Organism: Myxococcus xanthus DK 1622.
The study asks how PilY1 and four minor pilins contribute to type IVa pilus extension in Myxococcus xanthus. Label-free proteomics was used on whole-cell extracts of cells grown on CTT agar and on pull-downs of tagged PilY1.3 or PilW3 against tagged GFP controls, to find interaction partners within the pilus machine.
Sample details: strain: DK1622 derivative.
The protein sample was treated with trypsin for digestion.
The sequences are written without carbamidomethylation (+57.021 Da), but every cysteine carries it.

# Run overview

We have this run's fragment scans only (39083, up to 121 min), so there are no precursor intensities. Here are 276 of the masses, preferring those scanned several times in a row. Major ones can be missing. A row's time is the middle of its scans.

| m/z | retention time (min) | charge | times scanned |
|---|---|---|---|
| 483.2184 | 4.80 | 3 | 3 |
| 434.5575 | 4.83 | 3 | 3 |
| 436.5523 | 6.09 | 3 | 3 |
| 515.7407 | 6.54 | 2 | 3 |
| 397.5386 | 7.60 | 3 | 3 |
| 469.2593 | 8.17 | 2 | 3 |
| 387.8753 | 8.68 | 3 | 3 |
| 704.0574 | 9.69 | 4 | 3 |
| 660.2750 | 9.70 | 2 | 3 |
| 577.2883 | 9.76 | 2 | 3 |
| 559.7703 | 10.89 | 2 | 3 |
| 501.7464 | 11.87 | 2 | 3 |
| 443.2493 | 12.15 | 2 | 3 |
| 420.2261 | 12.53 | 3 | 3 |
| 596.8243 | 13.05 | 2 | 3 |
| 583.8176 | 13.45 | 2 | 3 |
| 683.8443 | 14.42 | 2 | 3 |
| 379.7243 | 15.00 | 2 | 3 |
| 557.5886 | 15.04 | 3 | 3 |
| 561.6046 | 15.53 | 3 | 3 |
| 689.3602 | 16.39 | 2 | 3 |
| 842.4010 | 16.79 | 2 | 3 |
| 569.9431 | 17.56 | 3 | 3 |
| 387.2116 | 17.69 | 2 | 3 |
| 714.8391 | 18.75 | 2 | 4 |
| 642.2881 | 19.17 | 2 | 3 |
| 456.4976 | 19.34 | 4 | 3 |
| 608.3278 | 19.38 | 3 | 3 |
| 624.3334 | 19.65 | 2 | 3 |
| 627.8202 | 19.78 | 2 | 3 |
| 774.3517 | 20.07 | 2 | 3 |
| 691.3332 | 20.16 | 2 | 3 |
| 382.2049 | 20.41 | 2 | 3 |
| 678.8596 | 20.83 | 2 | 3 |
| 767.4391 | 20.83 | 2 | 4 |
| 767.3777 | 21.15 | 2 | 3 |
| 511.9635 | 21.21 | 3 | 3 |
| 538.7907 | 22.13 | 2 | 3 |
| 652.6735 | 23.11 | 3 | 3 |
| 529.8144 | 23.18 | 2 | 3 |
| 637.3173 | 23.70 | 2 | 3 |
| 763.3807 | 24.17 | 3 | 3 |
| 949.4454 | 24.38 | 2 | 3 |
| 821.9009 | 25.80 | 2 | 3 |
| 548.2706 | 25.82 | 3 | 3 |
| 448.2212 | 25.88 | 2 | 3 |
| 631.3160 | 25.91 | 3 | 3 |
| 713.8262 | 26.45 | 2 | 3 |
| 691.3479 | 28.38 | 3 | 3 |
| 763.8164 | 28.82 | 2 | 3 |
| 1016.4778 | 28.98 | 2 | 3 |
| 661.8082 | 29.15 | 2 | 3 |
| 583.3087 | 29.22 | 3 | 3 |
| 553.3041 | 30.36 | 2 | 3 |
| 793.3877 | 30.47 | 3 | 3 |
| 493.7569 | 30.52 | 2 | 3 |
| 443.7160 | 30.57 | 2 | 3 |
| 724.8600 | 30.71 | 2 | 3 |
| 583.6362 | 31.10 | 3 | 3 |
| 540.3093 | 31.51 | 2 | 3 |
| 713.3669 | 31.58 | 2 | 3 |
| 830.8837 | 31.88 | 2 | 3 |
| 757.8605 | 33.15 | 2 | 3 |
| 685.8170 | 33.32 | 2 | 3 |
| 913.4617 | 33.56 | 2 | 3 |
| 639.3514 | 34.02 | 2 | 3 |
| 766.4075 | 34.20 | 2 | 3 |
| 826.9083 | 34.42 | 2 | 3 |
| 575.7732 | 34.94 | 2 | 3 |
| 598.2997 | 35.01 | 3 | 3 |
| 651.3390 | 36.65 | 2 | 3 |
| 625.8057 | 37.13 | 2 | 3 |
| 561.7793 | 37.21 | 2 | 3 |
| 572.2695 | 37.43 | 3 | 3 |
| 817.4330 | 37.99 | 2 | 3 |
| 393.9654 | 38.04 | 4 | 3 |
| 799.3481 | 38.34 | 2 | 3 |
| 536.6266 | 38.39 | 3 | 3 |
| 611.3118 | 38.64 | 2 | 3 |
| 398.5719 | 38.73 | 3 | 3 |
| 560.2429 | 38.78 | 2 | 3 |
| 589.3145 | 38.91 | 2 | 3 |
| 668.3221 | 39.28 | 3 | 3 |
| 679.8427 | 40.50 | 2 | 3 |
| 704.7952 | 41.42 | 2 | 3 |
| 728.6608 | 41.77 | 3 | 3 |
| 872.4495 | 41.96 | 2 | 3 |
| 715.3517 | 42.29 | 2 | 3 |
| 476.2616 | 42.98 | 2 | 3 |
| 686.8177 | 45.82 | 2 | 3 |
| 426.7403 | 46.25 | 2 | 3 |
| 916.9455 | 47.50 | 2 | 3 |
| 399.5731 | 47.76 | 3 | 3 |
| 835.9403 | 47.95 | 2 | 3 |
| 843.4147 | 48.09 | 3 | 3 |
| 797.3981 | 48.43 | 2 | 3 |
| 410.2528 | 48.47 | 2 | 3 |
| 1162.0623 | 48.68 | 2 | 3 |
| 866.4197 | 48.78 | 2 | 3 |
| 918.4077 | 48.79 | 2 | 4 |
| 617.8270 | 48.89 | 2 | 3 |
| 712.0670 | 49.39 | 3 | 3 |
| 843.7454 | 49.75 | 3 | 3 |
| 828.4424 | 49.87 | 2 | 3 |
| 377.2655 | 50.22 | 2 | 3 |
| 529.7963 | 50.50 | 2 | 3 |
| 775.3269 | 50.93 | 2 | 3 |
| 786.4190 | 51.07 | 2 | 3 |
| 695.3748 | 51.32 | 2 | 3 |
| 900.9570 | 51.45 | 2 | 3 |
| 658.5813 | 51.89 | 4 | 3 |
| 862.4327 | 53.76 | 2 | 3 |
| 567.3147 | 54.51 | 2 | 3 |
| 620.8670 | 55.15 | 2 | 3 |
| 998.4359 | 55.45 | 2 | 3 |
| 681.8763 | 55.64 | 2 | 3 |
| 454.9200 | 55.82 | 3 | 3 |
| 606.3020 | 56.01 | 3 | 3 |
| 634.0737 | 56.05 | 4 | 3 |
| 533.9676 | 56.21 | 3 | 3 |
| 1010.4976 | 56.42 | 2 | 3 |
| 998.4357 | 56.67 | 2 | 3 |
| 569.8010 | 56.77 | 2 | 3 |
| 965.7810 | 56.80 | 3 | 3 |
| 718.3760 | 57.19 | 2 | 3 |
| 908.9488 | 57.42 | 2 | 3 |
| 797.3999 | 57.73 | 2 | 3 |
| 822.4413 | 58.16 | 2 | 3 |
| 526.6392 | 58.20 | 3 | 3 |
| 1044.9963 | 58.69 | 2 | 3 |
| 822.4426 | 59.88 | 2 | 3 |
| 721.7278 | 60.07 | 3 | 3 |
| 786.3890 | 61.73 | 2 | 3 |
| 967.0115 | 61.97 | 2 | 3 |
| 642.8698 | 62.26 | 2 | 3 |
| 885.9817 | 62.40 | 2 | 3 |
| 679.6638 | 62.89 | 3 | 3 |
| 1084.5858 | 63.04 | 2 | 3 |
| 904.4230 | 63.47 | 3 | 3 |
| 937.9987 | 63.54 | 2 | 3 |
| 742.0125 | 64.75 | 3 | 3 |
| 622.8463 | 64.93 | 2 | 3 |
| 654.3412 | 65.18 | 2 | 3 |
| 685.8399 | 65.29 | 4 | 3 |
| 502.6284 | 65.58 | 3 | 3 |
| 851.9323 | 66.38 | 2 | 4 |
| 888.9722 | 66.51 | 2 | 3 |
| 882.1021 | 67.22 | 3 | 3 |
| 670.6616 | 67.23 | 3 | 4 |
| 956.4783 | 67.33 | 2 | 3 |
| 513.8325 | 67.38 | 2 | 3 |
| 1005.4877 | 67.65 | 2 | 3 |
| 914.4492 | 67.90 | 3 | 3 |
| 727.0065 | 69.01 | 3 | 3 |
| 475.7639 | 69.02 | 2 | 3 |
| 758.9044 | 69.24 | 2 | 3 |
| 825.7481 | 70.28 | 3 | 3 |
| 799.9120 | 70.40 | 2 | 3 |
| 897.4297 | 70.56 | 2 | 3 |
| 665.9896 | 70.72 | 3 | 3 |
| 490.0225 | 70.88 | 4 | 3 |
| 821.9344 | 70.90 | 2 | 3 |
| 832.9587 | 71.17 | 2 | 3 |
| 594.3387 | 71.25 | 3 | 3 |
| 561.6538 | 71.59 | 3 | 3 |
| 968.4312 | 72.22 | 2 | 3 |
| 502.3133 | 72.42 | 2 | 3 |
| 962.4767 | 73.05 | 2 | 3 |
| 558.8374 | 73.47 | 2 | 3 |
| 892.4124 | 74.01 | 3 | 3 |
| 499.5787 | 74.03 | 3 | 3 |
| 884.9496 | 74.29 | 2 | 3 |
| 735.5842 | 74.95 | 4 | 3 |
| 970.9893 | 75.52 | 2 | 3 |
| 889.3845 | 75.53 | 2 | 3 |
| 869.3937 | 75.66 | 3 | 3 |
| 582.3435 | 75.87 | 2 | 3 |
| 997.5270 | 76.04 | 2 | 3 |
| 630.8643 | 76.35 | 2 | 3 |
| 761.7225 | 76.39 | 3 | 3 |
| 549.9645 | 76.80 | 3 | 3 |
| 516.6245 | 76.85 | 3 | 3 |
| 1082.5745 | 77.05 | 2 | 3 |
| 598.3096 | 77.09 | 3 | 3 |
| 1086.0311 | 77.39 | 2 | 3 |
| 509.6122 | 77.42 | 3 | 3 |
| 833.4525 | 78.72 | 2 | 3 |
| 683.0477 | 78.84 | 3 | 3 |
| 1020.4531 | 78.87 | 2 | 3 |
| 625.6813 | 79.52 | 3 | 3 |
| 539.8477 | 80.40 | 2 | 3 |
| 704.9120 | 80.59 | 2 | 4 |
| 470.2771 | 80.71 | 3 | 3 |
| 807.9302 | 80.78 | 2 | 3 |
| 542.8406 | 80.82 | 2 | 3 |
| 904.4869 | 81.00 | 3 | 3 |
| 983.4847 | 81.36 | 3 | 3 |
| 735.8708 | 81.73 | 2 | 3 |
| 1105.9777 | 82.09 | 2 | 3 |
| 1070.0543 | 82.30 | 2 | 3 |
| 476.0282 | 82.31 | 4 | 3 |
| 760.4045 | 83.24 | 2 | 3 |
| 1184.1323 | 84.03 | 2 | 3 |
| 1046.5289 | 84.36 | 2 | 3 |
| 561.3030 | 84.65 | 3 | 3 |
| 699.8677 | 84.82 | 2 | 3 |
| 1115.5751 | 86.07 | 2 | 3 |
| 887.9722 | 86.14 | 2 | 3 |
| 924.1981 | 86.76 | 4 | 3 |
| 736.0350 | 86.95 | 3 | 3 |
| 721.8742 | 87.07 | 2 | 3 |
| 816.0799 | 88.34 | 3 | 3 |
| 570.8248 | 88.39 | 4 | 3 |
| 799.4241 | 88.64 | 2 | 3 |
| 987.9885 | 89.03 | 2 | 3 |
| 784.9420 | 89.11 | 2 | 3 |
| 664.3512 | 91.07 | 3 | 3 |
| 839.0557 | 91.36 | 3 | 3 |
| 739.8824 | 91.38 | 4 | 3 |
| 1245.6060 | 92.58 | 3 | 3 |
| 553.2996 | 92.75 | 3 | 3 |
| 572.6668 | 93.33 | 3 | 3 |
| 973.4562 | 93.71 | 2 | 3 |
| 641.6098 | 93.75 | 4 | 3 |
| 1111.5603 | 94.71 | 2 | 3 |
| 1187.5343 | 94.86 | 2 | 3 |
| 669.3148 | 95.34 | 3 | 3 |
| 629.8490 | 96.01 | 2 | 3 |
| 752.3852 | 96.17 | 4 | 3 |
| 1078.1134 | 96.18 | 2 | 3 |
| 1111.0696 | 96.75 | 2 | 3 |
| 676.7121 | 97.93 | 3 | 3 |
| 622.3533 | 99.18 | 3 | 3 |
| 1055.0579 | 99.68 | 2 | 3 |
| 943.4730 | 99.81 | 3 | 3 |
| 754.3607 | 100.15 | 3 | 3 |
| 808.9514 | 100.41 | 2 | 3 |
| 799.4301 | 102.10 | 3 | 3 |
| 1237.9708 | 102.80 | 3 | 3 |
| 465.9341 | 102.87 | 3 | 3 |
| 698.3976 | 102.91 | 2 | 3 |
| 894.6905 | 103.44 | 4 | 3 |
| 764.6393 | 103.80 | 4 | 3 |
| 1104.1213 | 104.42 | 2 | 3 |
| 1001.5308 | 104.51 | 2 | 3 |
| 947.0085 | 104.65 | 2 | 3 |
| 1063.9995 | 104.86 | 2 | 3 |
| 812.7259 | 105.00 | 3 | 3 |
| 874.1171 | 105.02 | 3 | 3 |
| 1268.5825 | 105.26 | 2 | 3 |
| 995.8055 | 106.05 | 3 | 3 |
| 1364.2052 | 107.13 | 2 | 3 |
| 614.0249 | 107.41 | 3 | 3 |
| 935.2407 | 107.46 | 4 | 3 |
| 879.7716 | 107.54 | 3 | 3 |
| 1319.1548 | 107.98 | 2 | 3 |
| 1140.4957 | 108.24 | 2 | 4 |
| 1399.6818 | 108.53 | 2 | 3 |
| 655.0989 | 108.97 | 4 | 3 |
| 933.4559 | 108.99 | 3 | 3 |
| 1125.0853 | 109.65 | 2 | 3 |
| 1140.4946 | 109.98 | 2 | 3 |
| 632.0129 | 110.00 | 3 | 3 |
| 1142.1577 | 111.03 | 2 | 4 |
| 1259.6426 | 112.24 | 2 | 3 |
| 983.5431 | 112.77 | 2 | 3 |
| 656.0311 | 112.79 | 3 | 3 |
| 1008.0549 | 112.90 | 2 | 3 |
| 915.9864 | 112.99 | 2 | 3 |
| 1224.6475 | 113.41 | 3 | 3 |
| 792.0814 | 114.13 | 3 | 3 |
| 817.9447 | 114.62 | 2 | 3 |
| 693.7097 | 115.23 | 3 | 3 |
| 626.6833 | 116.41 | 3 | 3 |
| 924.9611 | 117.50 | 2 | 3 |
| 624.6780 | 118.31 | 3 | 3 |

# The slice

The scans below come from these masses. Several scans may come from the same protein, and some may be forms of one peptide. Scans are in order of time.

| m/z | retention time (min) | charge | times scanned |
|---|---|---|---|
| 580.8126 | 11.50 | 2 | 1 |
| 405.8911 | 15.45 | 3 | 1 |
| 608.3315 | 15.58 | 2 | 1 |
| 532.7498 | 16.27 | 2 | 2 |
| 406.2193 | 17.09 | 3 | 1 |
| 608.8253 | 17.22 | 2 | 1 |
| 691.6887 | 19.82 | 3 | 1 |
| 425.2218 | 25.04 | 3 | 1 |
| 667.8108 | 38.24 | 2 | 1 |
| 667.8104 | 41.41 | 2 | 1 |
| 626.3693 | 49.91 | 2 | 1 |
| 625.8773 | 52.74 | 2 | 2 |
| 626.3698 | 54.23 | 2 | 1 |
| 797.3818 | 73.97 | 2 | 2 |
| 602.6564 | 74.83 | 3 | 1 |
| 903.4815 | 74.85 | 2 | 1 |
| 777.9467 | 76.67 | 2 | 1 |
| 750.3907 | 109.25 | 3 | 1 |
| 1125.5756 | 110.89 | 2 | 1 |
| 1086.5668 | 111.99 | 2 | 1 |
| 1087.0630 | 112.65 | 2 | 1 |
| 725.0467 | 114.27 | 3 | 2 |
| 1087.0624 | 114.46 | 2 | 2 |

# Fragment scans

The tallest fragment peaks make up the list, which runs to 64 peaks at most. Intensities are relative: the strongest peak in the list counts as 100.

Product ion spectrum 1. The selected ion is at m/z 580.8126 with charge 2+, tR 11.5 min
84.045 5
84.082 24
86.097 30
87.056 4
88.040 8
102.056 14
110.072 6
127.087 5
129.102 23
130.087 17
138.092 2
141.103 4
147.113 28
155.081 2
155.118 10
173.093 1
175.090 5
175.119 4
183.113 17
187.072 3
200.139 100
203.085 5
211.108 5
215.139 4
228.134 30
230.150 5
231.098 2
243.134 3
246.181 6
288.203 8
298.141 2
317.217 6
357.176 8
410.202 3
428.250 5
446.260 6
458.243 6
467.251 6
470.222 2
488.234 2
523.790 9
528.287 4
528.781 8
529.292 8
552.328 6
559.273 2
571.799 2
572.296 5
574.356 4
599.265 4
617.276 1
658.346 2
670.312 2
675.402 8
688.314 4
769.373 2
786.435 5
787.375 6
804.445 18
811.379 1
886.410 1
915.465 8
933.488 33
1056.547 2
Leading candidate: NLEETKEAVK 0.99
Source protein: DNA-directed RNA polymerase subunit beta (rpoB, Q1D7U3)
Identified fragments: 147.113: y1, 246.181: y2, 317.217: y3, 446.260: y4, 574.356: y5, 675.402: y6, 804.445: y7, 933.488: y8, 467.251: y8++, 523.790: y9++, 228.134: b2, 357.176: b3, 129.102: y1-H2O, 130.087: y1-NH3, 428.250: y4-H2O, 786.435: y7-H2O, 458.243: y8-H2O++, 211.108: b2-NH3, 87.056: a1, 200.139: a2, 571.799: parent-H2O++, 572.296: parent-NH3++, 215.139: internal-LE-CO, 230.150: internal-TK, 231.098: internal-ET, 243.134: internal-LE, 488.234: internal-EETK, 84.045: imm(E-H2O), 84.082: imm(K-NH3), 86.097: imm(L/I), 102.056: imm(E)

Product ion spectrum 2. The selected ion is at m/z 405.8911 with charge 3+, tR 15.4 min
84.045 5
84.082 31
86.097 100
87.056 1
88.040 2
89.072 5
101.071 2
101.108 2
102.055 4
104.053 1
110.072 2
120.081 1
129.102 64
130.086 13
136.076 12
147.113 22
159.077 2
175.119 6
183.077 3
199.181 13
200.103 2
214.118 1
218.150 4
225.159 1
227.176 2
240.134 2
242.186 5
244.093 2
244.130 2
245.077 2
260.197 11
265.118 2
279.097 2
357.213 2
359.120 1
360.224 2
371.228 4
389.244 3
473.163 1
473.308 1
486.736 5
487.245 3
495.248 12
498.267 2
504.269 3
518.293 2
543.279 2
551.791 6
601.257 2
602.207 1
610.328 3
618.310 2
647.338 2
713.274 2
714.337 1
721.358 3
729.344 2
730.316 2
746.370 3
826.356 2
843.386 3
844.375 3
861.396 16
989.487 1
Leading candidate: LLKDQNDEIK 0.99
Source protein: DNA-directed RNA polymerase subunit beta (rpoB, Q1D7U3)
Identified fragments: 147.113: y1, 260.197: y2, 389.244: y3, 504.269: y4, 618.310: y5, 746.370: y6, 861.396: y7, 989.487: y8, 495.248: y8++, 551.791: y9++, 227.176: b2, 129.102: y1-H2O, 130.086: y1-NH3, 242.186: y2-H2O, 371.228: y3-H2O, 487.245: y4-NH3, 729.344: y6-NH3, 843.386: y7-H2O, 844.375: y7-NH3, 486.736: y8-NH3++, 543.279: y9-NH3++, 199.181: a2, 244.093: internal-DQ, 244.130: internal-KD, 245.077: internal-DE, 357.213: internal-LKD, 359.120: internal-NDE, 473.163: internal-DQND, 84.045: imm(E-H2O), 84.082: imm(K-NH3), 86.097: imm(L/I), 87.056: imm(N), 88.040: imm(D), 101.071: imm(Q), 101.108: imm(K), 102.055: imm(E)

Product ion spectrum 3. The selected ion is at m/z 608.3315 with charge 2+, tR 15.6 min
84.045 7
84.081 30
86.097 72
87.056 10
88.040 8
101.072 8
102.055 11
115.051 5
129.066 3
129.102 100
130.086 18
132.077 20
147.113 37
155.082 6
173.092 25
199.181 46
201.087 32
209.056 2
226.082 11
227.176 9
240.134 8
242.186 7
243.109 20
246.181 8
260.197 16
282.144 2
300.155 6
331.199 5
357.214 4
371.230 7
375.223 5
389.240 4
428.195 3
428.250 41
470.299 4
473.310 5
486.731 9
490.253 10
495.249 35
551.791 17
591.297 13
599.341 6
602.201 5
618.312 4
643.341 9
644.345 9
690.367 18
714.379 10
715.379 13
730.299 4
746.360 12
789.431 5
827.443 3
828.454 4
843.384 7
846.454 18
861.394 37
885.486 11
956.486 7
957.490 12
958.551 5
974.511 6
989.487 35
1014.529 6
The same neutral mass as scan 2, at another charge and at about the same time. Shared peaks include that scan's y2, y3, y5, y6, y7, y8, y8++ and y9++.
Leading candidate: LLKDQNDEIK 0.99
Source protein: DNA-directed RNA polymerase subunit beta (rpoB, Q1D7U3)
Identified fragments: 147.113: y1, 260.197: y2, 389.240: y3, 618.312: y5, 746.360: y6, 861.394: y7, 989.487: y8, 495.249: y8++, 551.791: y9++, 227.176: b2, 470.299: b4, 129.102: y1-H2O, 130.086: y1-NH3, 242.186: y2-H2O, 371.230: y3-H2O, 843.384: y7-H2O, 486.731: y8-NH3++, 199.181: a2, 243.109: internal-QN, 357.214: internal-LKD, 84.045: imm(E-H2O), 84.081: imm(K-NH3), 86.097: imm(L/I), 87.056: imm(N), 88.040: imm(D), 101.072: imm(Q), 102.055: imm(E)

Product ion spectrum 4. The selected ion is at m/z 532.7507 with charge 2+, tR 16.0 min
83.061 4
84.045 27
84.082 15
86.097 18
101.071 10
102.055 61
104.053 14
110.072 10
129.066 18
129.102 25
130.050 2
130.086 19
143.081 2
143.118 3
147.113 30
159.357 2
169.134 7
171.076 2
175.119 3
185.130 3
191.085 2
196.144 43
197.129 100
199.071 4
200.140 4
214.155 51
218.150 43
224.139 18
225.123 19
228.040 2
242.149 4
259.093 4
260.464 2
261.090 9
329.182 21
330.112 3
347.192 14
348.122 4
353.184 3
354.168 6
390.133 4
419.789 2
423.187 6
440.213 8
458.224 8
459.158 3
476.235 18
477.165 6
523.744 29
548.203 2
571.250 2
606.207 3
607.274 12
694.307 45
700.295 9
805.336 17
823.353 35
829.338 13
Leading candidate: QIESMEEAK 0.99
Source protein: DNA-directed RNA polymerase subunit beta (rpoB, Q1D7U3)
Identified fragments: 147.113: y1, 218.150: y2, 347.192: y3, 476.235: y4, 607.274: y5, 694.307: y6, 823.353: y7, 242.149: b2, 458.224: b4, 129.102: y1-H2O, 130.086: y1-NH3, 200.140: y2-H2O, 329.182: y3-H2O, 805.336: y7-H2O, 224.139: b2-H2O, 225.123: b2-NH3, 353.184: b3-H2O, 354.168: b3-NH3, 440.213: b4-H2O, 571.250: b5-H2O, 700.295: b6-H2O, 829.338: b7-H2O, 101.071: a1, 214.155: a2, 523.744: parent-H2O++, 259.093: internal-EE, 261.090: internal-ME, 330.112: internal-ESM-H2O, 348.122: internal-ESM, 390.133: internal-MEE, 477.165: internal-ESME, 84.045: imm(E-H2O), 84.082: imm(K-NH3), 86.097: imm(L/I), 102.055: imm(E), 104.053: imm(M)

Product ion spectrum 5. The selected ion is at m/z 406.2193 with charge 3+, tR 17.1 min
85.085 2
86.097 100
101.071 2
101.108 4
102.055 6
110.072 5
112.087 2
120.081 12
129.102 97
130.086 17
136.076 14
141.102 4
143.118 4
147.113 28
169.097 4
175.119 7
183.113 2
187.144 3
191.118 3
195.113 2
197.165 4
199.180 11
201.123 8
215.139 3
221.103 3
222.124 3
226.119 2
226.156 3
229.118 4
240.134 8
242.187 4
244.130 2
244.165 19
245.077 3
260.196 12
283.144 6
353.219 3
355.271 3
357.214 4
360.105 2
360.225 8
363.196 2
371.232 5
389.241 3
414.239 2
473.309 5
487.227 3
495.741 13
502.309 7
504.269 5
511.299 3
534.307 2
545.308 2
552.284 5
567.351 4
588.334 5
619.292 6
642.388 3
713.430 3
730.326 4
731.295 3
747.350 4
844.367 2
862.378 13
Against scan 2, the neutral mass is about 0.98 Da heavier. Recurring here: that scan's y1, y2, y3 and y4. Shifted by that mass, divided by the ion's charge: that scan's y5 to 619.292, y6 to 747.350, y7 to 862.378, y8++ to 495.741, y9++ to 552.284.
Leading candidate: LLKDQN(+0.98)DEIK 0.99
Source protein: DNA-directed RNA polymerase subunit beta (rpoB, Q1D7U3)
Identified fragments: 147.113: y1, 260.196: y2, 389.241: y3, 504.269: y4, 619.292: y5, 747.350: y6, 862.378: y7, 495.741: y8++, 552.284: y9++, 355.271: b3, 129.102: y1-H2O, 130.086: y1-NH3, 242.187: y2-H2O, 371.232: y3-H2O, 730.326: y6-NH3, 844.367: y7-H2O, 487.227: y8-NH3++, 199.180: a2, 244.130: internal-KD, 245.077: internal-DE, 357.214: internal-LKD, 360.105: internal-N(+0.98)DE, 86.097: imm(L/I), 101.071: imm(Q), 101.108: imm(K), 102.055: imm(E)

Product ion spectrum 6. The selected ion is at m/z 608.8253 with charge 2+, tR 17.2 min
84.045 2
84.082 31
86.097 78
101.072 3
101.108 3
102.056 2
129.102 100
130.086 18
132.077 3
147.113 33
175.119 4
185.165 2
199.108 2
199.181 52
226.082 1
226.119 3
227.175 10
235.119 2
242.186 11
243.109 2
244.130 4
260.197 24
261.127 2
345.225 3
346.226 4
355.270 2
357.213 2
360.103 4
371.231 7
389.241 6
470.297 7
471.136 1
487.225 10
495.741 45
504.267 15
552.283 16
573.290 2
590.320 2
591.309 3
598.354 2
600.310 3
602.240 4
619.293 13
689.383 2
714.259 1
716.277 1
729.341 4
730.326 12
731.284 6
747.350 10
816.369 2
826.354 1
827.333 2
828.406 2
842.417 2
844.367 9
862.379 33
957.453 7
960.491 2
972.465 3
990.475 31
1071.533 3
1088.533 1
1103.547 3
The same neutral mass as scan 5, at another charge and at about the same time. Recurring here: that scan's y2, y3, y4, y5, y6, y7, y8++ and y9++.
Leading candidate: LLKDQN(+0.98)DEIK 0.99
Source protein: DNA-directed RNA polymerase subunit beta (rpoB, Q1D7U3)
Identified fragments: 147.113: y1, 260.197: y2, 389.241: y3, 504.267: y4, 619.293: y5, 747.350: y6, 862.379: y7, 990.475: y8, 495.741: y8++, 552.283: y9++, 227.175: b2, 355.270: b3, 470.297: b4, 598.354: b5, 828.406: b7, 957.453: b8, 129.102: y1-H2O, 130.086: y1-NH3, 242.186: y2-H2O, 371.231: y3-H2O, 729.341: y6-H2O, 730.326: y6-NH3, 844.367: y7-H2O, 972.465: y8-H2O, 487.225: y8-NH3++, 199.181: a2, 600.310: parent-NH3++, 244.130: internal-KD, 357.213: internal-LKD, 360.103: internal-N(+0.98)DE, 84.045: imm(E-H2O), 84.082: imm(K-NH3), 86.097: imm(L/I), 101.072: imm(Q), 101.108: imm(K), 102.056: imm(E)

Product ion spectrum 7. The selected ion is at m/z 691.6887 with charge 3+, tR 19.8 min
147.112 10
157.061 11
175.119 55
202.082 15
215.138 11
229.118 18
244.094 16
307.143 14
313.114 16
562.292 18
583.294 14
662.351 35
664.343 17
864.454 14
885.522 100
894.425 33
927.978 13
Leading candidate: SNQNTCLNQKPIISKGDR 0.60
Source protein: DNA-directed RNA polymerase subunit beta (rpoB, Q1D7U3), if the peptide is right
Identified fragments: 175.119: y1, 562.292: y5, 885.522: y8, 202.082: b2, 927.978: y16-NH3++, 313.114: b3-NH3

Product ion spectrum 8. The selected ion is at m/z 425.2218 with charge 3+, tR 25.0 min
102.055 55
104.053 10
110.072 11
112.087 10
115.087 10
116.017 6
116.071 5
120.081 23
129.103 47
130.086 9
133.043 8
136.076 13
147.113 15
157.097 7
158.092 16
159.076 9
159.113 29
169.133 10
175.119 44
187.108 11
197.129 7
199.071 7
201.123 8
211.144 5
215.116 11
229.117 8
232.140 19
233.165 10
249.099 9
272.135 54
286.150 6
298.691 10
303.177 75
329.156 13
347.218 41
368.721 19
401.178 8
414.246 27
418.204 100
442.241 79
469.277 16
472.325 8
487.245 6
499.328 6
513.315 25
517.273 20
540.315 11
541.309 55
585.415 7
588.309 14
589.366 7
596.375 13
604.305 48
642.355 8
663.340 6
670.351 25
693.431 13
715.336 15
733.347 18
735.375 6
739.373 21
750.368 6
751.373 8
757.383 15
Leading candidate: RDGIVESVDAGR 0.99
Source protein: DNA-directed RNA polymerase subunit beta (rpoB, Q1D7U3)
Identified fragments: 175.119: y1, 232.140: y2, 303.177: y3, 418.204: y4, 517.273: y5, 604.305: y6, 733.347: y7, 272.135: b2, 329.156: b3, 442.241: b4, 541.309: b5, 670.351: b6, 757.383: b7, 158.092: y1-NH3, 215.116: y2-NH3, 286.150: y3-NH3, 401.178: y4-NH3, 715.336: y7-H2O, 739.373: b7-H2O, 414.246: a4, 513.315: a5, 642.355: a6, 159.113: internal-SV-CO, 187.108: internal-SV, 201.123: internal-VE-CO, 229.117: internal-VE, 102.055: imm(E), 112.087: imm(R-NH3)

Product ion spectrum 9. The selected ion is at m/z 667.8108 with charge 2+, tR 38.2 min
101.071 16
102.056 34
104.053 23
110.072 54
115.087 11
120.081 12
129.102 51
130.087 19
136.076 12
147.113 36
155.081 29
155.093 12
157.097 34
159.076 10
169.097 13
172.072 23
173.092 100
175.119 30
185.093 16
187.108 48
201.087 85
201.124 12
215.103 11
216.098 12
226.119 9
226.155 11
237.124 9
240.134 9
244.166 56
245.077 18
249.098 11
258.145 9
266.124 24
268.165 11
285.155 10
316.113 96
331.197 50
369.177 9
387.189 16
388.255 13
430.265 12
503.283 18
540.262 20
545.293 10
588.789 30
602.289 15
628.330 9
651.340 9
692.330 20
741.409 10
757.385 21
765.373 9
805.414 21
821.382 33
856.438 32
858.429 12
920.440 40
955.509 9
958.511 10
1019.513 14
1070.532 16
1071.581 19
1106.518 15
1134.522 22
Leading candidate: AEDVDLM(+15.99)DVSPK 0.99
Source protein: DNA-directed RNA polymerase subunit beta (rpoB, Q1D7U3)
Identified fragments: 147.113: y1, 244.166: y2, 331.197: y3, 430.265: y4, 545.293: y5, 692.330: y6, 805.414: y7, 920.440: y8, 1019.513: y9, 201.087: b2, 316.113: b3, 129.102: y1-H2O, 130.087: y1-NH3, 226.155: y2-H2O, 628.330: y6-CH4SO, 741.409: y7-CH4SO, 856.438: y8-CH4SO, 955.509: y9-CH4SO, 1070.532: y10-CH4SO, 173.092: a2, 157.097: internal-SP-CO, 169.097: internal-VS-H2O, 185.093: internal-SP, 187.108: internal-VS, 215.103: internal-DV, 245.077: internal-ED, 102.056: imm(E), 104.053: imm(M)

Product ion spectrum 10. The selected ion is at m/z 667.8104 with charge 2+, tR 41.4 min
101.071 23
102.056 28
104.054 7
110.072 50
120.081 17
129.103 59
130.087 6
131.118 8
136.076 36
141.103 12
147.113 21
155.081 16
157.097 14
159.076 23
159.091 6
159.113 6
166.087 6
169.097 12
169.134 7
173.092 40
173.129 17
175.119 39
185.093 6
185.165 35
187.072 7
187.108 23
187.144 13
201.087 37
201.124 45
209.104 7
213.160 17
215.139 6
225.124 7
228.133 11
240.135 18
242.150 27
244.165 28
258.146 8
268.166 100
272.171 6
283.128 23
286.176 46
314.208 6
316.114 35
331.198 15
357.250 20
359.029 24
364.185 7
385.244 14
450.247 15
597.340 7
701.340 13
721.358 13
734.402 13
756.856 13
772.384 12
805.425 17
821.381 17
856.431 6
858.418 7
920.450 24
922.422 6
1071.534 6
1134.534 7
The same precursor as scan 9, but 3 min later. The peaks in common include scan 9's b2, b3, y1, y2, y3 and y8.
Leading candidate: AEDVDLM(+15.99)DVSPK 0.99
Source protein: DNA-directed RNA polymerase subunit beta (rpoB, Q1D7U3)
Identified fragments: 147.113: y1, 244.165: y2, 331.198: y3, 920.450: y8, 1134.534: y10, 201.087: b2, 316.114: b3, 129.103: y1-H2O, 130.087: y1-NH3, 173.092: a2, 102.056: imm(E), 104.054: imm(M)

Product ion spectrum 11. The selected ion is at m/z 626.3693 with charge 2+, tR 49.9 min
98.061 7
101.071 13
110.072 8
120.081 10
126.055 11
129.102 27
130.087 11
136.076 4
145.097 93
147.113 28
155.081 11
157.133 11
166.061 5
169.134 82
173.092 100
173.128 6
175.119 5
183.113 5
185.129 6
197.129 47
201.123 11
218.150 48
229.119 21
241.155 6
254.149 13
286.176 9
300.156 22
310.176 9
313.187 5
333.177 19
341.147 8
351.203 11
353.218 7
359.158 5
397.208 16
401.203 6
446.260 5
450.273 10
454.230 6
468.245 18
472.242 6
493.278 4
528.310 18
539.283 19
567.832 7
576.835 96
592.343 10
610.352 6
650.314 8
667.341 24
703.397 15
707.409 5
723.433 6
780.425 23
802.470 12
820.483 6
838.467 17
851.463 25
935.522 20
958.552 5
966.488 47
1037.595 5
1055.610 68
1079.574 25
Leading candidate: VPPGVVGTVIN(+0.98)AK 0.99
Source protein: DNA-directed RNA polymerase subunit beta (rpoB, Q1D7U3)
Identified fragments: 147.113: y1, 218.150: y2, 333.177: y3, 446.260: y4, 703.397: y7, 802.470: y8, 958.552: y10, 1055.610: y11, 528.310: y11++, 576.835: y12++, 197.129: b2, 351.203: b4, 450.273: b5, 707.409: b8, 129.102: y1-H2O, 130.087: y1-NH3, 201.123: y2-NH3, 1037.595: y11-H2O, 567.832: y12-H2O++, 169.134: a2, 155.081: internal-PG, 229.119: internal-IN(+0.98), 254.149: internal-PGV, 300.156: internal-IN(+0.98)A, 313.187: internal-GVVG, 353.218: internal-PGVV

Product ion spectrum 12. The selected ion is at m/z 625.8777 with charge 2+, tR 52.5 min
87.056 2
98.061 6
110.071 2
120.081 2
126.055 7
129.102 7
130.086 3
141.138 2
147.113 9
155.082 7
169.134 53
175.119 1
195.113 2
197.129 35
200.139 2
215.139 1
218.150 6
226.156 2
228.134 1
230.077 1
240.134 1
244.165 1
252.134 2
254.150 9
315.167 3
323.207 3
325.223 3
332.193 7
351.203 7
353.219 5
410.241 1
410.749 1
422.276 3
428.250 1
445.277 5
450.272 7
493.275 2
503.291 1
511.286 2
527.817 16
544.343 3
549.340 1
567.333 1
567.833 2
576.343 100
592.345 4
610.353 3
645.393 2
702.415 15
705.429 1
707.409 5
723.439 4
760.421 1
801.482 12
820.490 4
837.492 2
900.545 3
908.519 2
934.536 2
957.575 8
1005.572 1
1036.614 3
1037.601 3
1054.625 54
Against scan 11, this peptide measures about 0.98 Da lighter. Shared peaks include that scan's b2, b4, b5, b8, y1 and y2. Shifted by that mass: that scan's y3 to 332.193, y4 to 445.277, y7 to 702.415, y8 to 801.482, y10 to 957.575.
Leading candidate: VPPGVVGTVINAK 0.99
Source protein: DNA-directed RNA polymerase subunit beta (rpoB, Q1D7U3)
Identified fragments: 147.113: y1, 218.150: y2, 332.193: y3, 445.277: y4, 544.343: y5, 645.393: y6, 702.415: y7, 801.482: y8, 900.545: y9, 957.575: y10, 1054.625: y11, 527.817: y11++, 576.343: y12++, 197.129: b2, 351.203: b4, 450.272: b5, 549.340: b6, 707.409: b8, 129.102: y1-H2O, 130.086: y1-NH3, 200.139: y2-H2O, 315.167: y3-NH3, 428.250: y4-NH3, 1036.614: y11-H2O, 1037.601: y11-NH3, 567.333: y12-H2O++, 567.833: y12-NH3++, 169.134: a2, 323.207: a4, 422.276: a5, 155.082: internal-PG, 195.113: internal-PP, 228.134: internal-IN, 252.134: internal-PPG, 254.150: internal-PGV, 353.219: internal-PGVV, 410.241: internal-PGVVG, 511.286: internal-PGVVGT, 87.056: imm(N)

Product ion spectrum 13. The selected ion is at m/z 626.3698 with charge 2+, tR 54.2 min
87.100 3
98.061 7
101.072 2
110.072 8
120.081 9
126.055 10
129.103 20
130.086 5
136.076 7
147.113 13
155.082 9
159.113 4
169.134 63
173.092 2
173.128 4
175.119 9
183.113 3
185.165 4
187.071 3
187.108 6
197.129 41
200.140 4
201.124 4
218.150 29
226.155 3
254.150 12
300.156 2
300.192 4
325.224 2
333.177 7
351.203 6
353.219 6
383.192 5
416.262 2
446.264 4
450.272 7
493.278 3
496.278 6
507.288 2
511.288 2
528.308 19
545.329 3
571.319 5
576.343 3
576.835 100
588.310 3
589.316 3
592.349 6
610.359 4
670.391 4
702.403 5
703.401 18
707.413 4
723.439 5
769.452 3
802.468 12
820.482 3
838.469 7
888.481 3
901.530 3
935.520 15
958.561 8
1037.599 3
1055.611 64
The same precursor as scan 11, but 4 min later. The peaks in common include that scan's y3, y4, y7, y8, y10, y11, y11++ and y12++.
Leading candidate: VPPGVVGTVIN(+0.98)AK 0.99
Source protein: DNA-directed RNA polymerase subunit beta (rpoB, Q1D7U3)
Identified fragments: 147.113: y1, 218.150: y2, 333.177: y3, 446.264: y4, 545.329: y5, 703.401: y7, 802.468: y8, 901.530: y9, 958.561: y10, 1055.611: y11, 528.308: y11++, 576.835: y12++, 197.129: b2, 351.203: b4, 450.272: b5, 707.413: b8, 129.103: y1-H2O, 130.086: y1-NH3, 200.140: y2-H2O, 201.124: y2-NH3, 1037.599: y11-H2O, 169.134: a2, 155.082: internal-PG, 187.071: internal-N(+0.98)A, 254.150: internal-PGV, 300.156: internal-IN(+0.98)A, 353.219: internal-PGVV, 511.288: internal-PGVVGT

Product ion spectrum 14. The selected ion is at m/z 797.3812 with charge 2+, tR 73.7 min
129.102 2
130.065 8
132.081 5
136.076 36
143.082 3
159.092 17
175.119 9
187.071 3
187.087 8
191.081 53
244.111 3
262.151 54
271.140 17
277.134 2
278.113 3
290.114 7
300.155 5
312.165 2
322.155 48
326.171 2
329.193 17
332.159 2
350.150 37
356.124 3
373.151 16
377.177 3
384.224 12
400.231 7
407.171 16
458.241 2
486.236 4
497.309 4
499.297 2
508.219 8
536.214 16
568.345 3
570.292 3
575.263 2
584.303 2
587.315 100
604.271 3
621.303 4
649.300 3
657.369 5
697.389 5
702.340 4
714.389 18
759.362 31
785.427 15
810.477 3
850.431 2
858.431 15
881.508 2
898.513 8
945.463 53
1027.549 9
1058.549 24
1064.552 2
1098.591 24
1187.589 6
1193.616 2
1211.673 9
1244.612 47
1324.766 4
Leading candidate: YWGEISVGDPLDSR 0.99
Source protein: DNA-directed RNA polymerase subunit beta (rpoB, Q1D7U3)
Identified fragments: 175.119: y1, 262.151: y2, 377.177: y3, 587.315: y5, 702.340: y6, 759.362: y7, 858.431: y8, 945.463: y9, 1058.549: y10, 1187.589: y11, 1244.612: y12, 350.150: b2, 407.171: b3, 536.214: b4, 649.300: b5, 570.292: y5-NH3, 322.155: a2, 508.219: a4, 621.303: a5, 187.071: internal-GE, 300.155: internal-GEI, 326.171: internal-DPL, 373.151: internal-WGE, 486.236: internal-WGEI, 136.076: imm(Y), 159.092: imm(W)

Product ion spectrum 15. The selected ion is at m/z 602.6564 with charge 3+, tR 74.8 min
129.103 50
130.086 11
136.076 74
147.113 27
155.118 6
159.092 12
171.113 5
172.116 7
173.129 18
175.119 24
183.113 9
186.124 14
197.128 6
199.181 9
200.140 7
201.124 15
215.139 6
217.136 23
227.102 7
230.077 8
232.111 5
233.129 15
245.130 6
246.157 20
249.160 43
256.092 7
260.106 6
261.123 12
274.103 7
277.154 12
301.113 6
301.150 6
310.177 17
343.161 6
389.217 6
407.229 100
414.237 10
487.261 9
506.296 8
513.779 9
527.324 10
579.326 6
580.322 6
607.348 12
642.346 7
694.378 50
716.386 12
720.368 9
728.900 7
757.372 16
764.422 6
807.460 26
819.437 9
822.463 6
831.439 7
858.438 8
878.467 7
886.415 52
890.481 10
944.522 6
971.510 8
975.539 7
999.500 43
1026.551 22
Leading candidate: KGDILDDELLSTVPYK 0.99
Source protein: DNA-directed RNA polymerase subunit beta (rpoB, Q1D7U3)
Identified fragments: 147.113: y1, 310.177: y2, 407.229: y3, 506.296: y4, 607.348: y5, 694.378: y6, 807.460: y7, 186.124: b2, 301.150: b3, 414.237: b4, 527.324: b5, 642.346: b6, 757.372: b7, 886.415: b8, 999.500: b9, 129.103: y1-H2O, 130.086: y1-NH3, 389.217: y3-H2O, 971.510: a9, 173.129: internal-LS-CO, 183.113: internal-LS-H2O, 197.128: internal-VP, 201.124: internal-LS, 233.129: internal-PY-CO, 261.123: internal-PY, 136.076: imm(Y)

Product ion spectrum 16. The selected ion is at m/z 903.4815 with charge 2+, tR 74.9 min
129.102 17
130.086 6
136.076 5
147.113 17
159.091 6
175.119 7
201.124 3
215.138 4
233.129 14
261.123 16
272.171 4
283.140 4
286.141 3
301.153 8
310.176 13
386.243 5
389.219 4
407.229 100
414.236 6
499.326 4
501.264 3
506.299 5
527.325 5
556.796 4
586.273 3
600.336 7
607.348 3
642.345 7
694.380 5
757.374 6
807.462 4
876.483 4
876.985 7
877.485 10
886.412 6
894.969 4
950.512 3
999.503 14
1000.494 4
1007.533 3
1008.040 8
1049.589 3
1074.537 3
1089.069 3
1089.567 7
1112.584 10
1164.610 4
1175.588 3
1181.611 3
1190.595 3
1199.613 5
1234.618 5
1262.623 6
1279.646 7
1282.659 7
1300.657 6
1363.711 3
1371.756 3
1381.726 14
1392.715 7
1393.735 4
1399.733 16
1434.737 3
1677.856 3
The same neutral mass as scan 15, in a different charge state and at about the same time. Recurring here: scan 15's b9, y1, y2, y3, y4, y5, y6 and y7.
Leading candidate: KGDILDDELLSTVPYK 0.99
Source protein: DNA-directed RNA polymerase subunit beta (rpoB, Q1D7U3)
Identified fragments: 147.113: y1, 310.176: y2, 407.229: y3, 506.299: y4, 607.348: y5, 694.380: y6, 807.462: y7, 1049.589: y9, 1164.610: y10, 1279.646: y11, 1392.715: y12, 1677.856: y15, 301.153: b3, 414.236: b4, 527.325: b5, 642.345: b6, 757.374: b7, 886.412: b8, 999.503: b9, 1112.584: b10, 556.796: b10++, 1199.613: b11, 1300.657: b12, 1399.733: b13, 129.102: y1-H2O, 130.086: y1-NH3, 389.219: y3-H2O, 1262.623: y11-NH3, 283.140: b3-H2O, 1181.611: b11-H2O, 1282.659: b12-H2O, 1381.726: b13-H2O, 386.243: a4, 499.326: a5, 894.969: parent-NH3++, 201.124: internal-LS, 233.129: internal-PY-CO, 261.123: internal-PY, 286.141: internal-GDI, 136.076: imm(Y)

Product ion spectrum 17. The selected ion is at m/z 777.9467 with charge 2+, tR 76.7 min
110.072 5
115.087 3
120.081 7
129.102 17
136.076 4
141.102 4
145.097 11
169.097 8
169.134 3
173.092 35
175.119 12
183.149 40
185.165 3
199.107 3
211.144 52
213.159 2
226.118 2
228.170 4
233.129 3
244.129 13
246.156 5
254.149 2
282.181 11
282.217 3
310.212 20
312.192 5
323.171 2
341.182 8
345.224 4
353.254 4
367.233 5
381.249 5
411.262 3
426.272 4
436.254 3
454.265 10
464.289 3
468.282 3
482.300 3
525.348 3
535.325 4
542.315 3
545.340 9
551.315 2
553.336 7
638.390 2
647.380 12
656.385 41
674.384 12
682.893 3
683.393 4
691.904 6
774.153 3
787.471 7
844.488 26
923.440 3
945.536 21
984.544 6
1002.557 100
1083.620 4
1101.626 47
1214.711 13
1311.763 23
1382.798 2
Leading candidate: TAAPLVGTGIESIVAR 0.99
Source protein: DNA-directed RNA polymerase subunit beta (rpoB, Q1D7U3)
Identified fragments: 175.119: y1, 246.156: y2, 345.224: y3, 545.340: y5, 674.384: y6, 787.471: y7, 844.488: y8, 945.536: y9, 1002.557: y10, 1101.626: y11, 551.315: y11++, 1214.711: y12, 1311.763: y13, 656.385: y13++, 1382.798: y14, 691.904: y14++, 173.092: b2, 244.129: b3, 341.182: b4, 454.265: b5, 553.336: b6, 984.544: y10-H2O, 1083.620: y11-H2O, 542.315: y11-H2O++, 647.380: y13-H2O++, 682.893: y14-H2O++, 683.393: y14-NH3++, 226.118: b3-H2O, 323.171: b4-H2O, 436.254: b5-H2O, 535.325: b6-H2O, 145.097: a2, 426.272: a5, 141.102: internal-AP-CO, 169.097: internal-AP, 183.149: internal-PL-CO, 185.165: internal-LV-CO, 211.144: internal-PL, 213.159: internal-LV, 282.181: internal-APL, 310.212: internal-PLV, 367.233: internal-PLVG, 381.249: internal-APLV, 468.282: internal-PLVGT

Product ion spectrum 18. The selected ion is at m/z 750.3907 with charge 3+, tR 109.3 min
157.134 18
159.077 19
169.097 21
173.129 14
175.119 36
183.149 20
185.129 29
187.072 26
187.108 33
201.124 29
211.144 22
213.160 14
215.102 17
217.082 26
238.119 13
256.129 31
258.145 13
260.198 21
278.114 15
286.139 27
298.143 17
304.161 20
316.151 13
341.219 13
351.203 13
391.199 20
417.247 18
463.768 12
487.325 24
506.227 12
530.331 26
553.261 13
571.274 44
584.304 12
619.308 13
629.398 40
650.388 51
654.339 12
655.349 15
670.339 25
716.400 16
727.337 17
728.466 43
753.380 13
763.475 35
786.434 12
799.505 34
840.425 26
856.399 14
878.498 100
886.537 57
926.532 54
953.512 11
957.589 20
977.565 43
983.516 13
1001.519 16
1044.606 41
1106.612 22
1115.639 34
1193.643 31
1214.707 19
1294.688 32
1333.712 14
Leading candidate: ADVPASLSDVTSEVDIYNLLK 0.99
Source protein: DNA-directed RNA polymerase subunit beta (rpoB, Q1D7U3)
Identified fragments: 260.198: y2, 487.325: y4, 650.388: y5, 763.475: y6, 878.498: y7, 977.565: y8, 1106.612: y9, 1193.643: y10, 1294.688: y11, 655.349: y18+++, 187.072: b2, 286.139: b3, 856.399: b9, 159.077: a2, 258.145: a3, 238.119: internal-PAS-H2O, 256.129: internal-PAS, 298.143: internal-LSD-H2O, 316.151: internal-LSD, 341.219: internal-NLL, 391.199: internal-IYN, 506.227: internal-DIYN, 571.274: internal-PASLSD
Apparently also in the isolation window: LASATASALQSMASASAVVLLER, 3+, precursor 749.74. Ions: 175.119: y1, 185.129: b2, 304.161: y2, 417.247: y3, 530.331: y4, 629.398: y5, 728.466: y6, 786.434: b9, 799.505: y7, 886.537: y8, 1044.606: y10, 1115.639: y11, 1333.712: y13

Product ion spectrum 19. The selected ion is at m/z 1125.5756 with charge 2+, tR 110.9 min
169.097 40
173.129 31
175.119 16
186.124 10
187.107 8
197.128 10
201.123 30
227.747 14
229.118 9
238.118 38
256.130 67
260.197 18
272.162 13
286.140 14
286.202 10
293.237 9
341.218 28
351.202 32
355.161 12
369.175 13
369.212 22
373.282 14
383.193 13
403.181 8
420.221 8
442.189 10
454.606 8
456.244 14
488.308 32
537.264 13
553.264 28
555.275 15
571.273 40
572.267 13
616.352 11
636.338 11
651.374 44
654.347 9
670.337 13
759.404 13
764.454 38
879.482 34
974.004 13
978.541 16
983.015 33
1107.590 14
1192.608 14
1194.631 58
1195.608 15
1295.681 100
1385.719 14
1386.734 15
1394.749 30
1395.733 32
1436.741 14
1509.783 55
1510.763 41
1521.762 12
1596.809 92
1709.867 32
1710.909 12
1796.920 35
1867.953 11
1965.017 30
Against scan 18, this peptide measures about 0.99 Da heavier. Recurring here: scan 18's b3 and y2. Moved by the same mass: scan 18's y4 to 488.308, y5 to 651.374, y6 to 764.454, y7 to 879.482, y8 to 978.541.
Leading candidate: ADVPASLSDVTSEVDIYN(+0.98)LLK 0.99
Source protein: DNA-directed RNA polymerase subunit beta (rpoB, Q1D7U3)
Identified fragments: 260.197: y2, 373.282: y3, 488.308: y4, 651.374: y5, 764.454: y6, 879.482: y7, 978.541: y8, 1107.590: y9, 1194.631: y10, 1295.681: y11, 1394.749: y12, 1509.783: y13, 1596.809: y14, 1709.867: y15, 1796.920: y16, 1867.953: y17, 1965.017: y18, 983.015: y18++, 286.140: b3, 383.193: b4, 654.347: b7, 974.004: y18-H2O++, 636.338: b7-H2O, 169.097: internal-PA, 173.129: internal-SL-CO, 197.128: internal-VP, 201.123: internal-SL, 229.118: internal-EV, 238.118: internal-PAS-H2O, 256.130: internal-PAS, 272.162: internal-ASL, 369.212: internal-PASL, 403.181: internal-SLSD, 456.244: internal-PASLS, 571.273: internal-PASLSD

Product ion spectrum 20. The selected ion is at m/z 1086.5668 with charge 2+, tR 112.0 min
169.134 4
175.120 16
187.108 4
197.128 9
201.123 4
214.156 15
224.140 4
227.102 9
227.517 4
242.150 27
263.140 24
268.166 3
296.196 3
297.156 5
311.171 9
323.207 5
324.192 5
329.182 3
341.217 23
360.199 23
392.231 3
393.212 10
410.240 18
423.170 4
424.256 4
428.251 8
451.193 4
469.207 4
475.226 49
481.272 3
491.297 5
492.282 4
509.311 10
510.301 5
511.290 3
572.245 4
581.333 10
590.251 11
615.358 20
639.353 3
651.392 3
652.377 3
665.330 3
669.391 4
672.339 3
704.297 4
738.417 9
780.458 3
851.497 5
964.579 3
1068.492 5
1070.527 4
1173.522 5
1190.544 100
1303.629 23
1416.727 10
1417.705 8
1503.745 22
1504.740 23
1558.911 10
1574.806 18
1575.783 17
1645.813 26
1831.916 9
Leading candidate: QLVSVAASLIPFLENDDANR 0.99
Source protein: DNA-directed RNA polymerase subunit beta (rpoB, Q1D7U3)
Identified fragments: 175.120: y1, 360.199: y3, 475.226: y4, 590.251: y5, 704.297: y6, 1190.544: y10, 1303.629: y11, 1416.727: y12, 1503.745: y13, 1645.813: y15, 1831.916: y17, 242.150: b2, 341.217: b3, 428.251: b4, 669.391: b7, 572.245: y5-H2O, 1173.522: y10-NH3, 224.140: b2-H2O, 323.207: b3-H2O, 324.192: b3-NH3, 410.240: b4-H2O, 509.311: b5-H2O, 581.333: b6-NH3, 738.417: b8-H2O, 851.497: b9-H2O, 964.579: b10-H2O, 214.156: a2, 187.108: internal-VS, 201.123: internal-SL, 329.182: internal-SVAA, 1504.740: y13 13C

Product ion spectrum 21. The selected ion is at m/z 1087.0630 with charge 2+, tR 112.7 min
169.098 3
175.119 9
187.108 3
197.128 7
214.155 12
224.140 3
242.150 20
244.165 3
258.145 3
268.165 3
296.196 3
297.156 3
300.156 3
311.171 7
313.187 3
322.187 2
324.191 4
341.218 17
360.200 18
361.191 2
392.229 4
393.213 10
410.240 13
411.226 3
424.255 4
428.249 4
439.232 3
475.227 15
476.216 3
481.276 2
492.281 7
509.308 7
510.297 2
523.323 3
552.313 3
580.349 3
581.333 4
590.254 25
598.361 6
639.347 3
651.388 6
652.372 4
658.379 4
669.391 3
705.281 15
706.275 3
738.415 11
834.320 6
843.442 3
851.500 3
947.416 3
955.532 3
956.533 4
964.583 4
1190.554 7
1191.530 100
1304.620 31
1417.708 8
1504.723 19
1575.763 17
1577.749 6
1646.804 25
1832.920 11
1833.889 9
Compared with scan 20, the neutral mass is about 0.99 Da heavier. Recurring here: scan 20's b2, b3, b4, b7, y1, y3, y4 and y5. Shifted by that mass: scan 20's y6 to 705.281, y10 to 1191.530, y11 to 1304.620, y12 to 1417.708, y13 to 1504.723.
Leading candidate: QLVSVAASLIPFLEN(+0.98)DDANR 0.99
Source protein: DNA-directed RNA polymerase subunit beta (rpoB, Q1D7U3)
Identified fragments: 175.119: y1, 360.200: y3, 475.227: y4, 590.254: y5, 705.281: y6, 834.320: y7, 947.416: y8, 1191.530: y10, 1304.620: y11, 1417.708: y12, 1504.723: y13, 1575.763: y14, 1646.804: y15, 1832.920: y17, 242.150: b2, 341.218: b3, 428.249: b4, 598.361: b6, 669.391: b7, 224.140: b2-H2O, 324.191: b3-NH3, 410.240: b4-H2O, 411.226: b4-NH3, 509.308: b5-H2O, 510.297: b5-NH3, 580.349: b6-H2O, 581.333: b6-NH3, 651.388: b7-H2O, 652.372: b7-NH3, 738.415: b8-H2O, 851.500: b9-H2O, 964.583: b10-H2O, 214.155: a2, 169.098: internal-VS-H2O, 187.108: internal-VS, 258.145: internal-SVA

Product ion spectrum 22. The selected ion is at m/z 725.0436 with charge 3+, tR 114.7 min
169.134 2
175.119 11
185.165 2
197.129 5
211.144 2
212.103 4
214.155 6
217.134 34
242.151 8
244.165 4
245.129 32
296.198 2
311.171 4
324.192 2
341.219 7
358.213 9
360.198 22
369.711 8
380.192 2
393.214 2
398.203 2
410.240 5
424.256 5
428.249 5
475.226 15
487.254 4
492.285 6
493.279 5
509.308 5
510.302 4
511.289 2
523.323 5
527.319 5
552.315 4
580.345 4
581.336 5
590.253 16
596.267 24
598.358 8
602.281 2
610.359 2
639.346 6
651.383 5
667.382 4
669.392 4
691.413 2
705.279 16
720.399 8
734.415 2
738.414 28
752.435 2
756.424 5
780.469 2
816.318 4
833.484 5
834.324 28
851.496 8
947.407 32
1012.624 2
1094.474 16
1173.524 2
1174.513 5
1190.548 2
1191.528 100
The same neutral mass as scan 21, in a different charge state, but 2 min later. Shared peaks include that scan's y1, y3, y4, y5, y6, y7, y8 and y10.
Leading candidate: QLVSVAASLIPFLEN(+0.98)DDANR 0.99
Source protein: DNA-directed RNA polymerase subunit beta (rpoB, Q1D7U3)
Identified fragments: 175.119: y1, 360.198: y3, 475.226: y4, 590.253: y5, 705.279: y6, 834.324: y7, 947.407: y8, 1094.474: y9, 1191.528: y10, 596.267: y10++, 242.151: b2, 341.219: b3, 428.249: b4, 527.319: b5, 598.358: b6, 669.392: b7, 756.424: b8, 816.318: y7-H2O, 1173.524: y10-H2O, 1174.513: y10-NH3, 324.192: b3-NH3, 410.240: b4-H2O, 509.308: b5-H2O, 580.345: b6-H2O, 581.336: b6-NH3, 651.383: b7-H2O, 738.414: b8-H2O, 851.496: b9-H2O, 214.155: a2, 211.144: internal-IP, 217.134: internal-PF-CO, 245.129: internal-PF, 358.213: internal-IPF, 487.254: internal-PFLE, 602.281: internal-PFLEN(+0.98)

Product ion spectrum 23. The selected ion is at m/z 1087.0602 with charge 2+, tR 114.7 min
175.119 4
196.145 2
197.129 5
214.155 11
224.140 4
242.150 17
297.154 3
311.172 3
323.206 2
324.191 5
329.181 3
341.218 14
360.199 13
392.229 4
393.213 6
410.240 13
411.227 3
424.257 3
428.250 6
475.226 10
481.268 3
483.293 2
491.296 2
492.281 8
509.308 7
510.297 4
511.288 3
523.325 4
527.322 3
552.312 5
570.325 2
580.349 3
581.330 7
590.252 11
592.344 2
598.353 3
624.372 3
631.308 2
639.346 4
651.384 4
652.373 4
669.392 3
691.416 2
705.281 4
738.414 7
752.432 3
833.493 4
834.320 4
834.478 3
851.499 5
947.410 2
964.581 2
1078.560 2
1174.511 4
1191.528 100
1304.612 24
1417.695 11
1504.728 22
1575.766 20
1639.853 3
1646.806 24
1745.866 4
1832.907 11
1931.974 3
The same neutral mass as scan 22, at another charge and at about the same time. The peaks in common include scan 22's y1, y3, y4, y5, y6, y7, y8 and y10.
Leading candidate: QLVSVAASLIPFLEN(+0.98)DDANR 0.99
Source protein: DNA-directed RNA polymerase subunit beta (rpoB, Q1D7U3)
Identified fragments: 175.119: y1, 360.199: y3, 475.226: y4, 590.252: y5, 705.281: y6, 834.320: y7, 947.410: y8, 1191.528: y10, 1304.612: y11, 1417.695: y12, 1504.728: y13, 1575.766: y14, 1646.806: y15, 1745.866: y16, 1832.907: y17, 1931.974: y18, 242.150: b2, 341.218: b3, 428.250: b4, 527.322: b5, 598.353: b6, 669.392: b7, 1174.511: y10-NH3, 224.140: b2-H2O, 323.206: b3-H2O, 324.191: b3-NH3, 410.240: b4-H2O, 411.227: b4-NH3, 509.308: b5-H2O, 510.297: b5-NH3, 580.349: b6-H2O, 581.330: b6-NH3, 651.384: b7-H2O, 652.373: b7-NH3, 738.414: b8-H2O, 851.499: b9-H2O, 964.581: b10-H2O, 214.155: a2, 329.181: internal-SVAA

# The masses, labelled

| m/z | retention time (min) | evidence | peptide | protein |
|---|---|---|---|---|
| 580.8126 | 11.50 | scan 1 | NLEETKEAVK | rpoB |
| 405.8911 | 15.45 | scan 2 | LLKDQNDEIK | rpoB |
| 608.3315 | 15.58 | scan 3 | LLKDQNDEIK | rpoB |
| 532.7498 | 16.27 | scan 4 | QIESMEEAK | rpoB |
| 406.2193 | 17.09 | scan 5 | LLKDQN(+0.98)DEIK | rpoB |
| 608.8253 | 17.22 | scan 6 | LLKDQN(+0.98)DEIK | rpoB |
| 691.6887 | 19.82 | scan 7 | SNQNTCLNQKPIISKGDR (uncertain) | rpoB, if the peptide is right |
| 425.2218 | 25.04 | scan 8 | RDGIVESVDAGR | rpoB |
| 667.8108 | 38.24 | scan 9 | AEDVDLM(+15.99)DVSPK | rpoB |
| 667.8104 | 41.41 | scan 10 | AEDVDLM(+15.99)DVSPK | rpoB |
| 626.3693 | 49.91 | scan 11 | VPPGVVGTVIN(+0.98)AK | rpoB |
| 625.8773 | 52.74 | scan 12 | VPPGVVGTVINAK | rpoB |
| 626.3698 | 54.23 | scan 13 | VPPGVVGTVIN(+0.98)AK | rpoB |
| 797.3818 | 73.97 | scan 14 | YWGEISVGDPLDSR | rpoB |
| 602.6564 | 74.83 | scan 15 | KGDILDDELLSTVPYK | rpoB |
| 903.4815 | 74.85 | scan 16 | KGDILDDELLSTVPYK | rpoB |
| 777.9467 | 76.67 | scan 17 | TAAPLVGTGIESIVAR | rpoB |
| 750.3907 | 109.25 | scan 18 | ADVPASLSDVTSEVDIYNLLK | rpoB |
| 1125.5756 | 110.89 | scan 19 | ADVPASLSDVTSEVDIYN(+0.98)LLK | rpoB |
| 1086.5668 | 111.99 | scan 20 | QLVSVAASLIPFLENDDANR | rpoB |
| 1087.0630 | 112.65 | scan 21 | QLVSVAASLIPFLEN(+0.98)DDANR | rpoB |
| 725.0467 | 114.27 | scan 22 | QLVSVAASLIPFLEN(+0.98)DDANR | rpoB |
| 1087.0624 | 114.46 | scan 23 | QLVSVAASLIPFLEN(+0.98)DDANR | rpoB |

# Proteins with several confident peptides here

- Scans 1, 2, 3, 4, 5, 6, 8, 9, 10, 11, 12, 13, 14, 15, 16, 17, 18, 19, 20, 21, 22 and 23: 11 peptides of DNA-directed RNA polymerase subunit beta (rpoB, Q1D7U3). These scans cover residues 669-700, 717-732, 742-753, 758-778, 943-955, 970-988, 1022-1051 and 1058-1067 of its 1408 residues. Scan 7 may belong here too.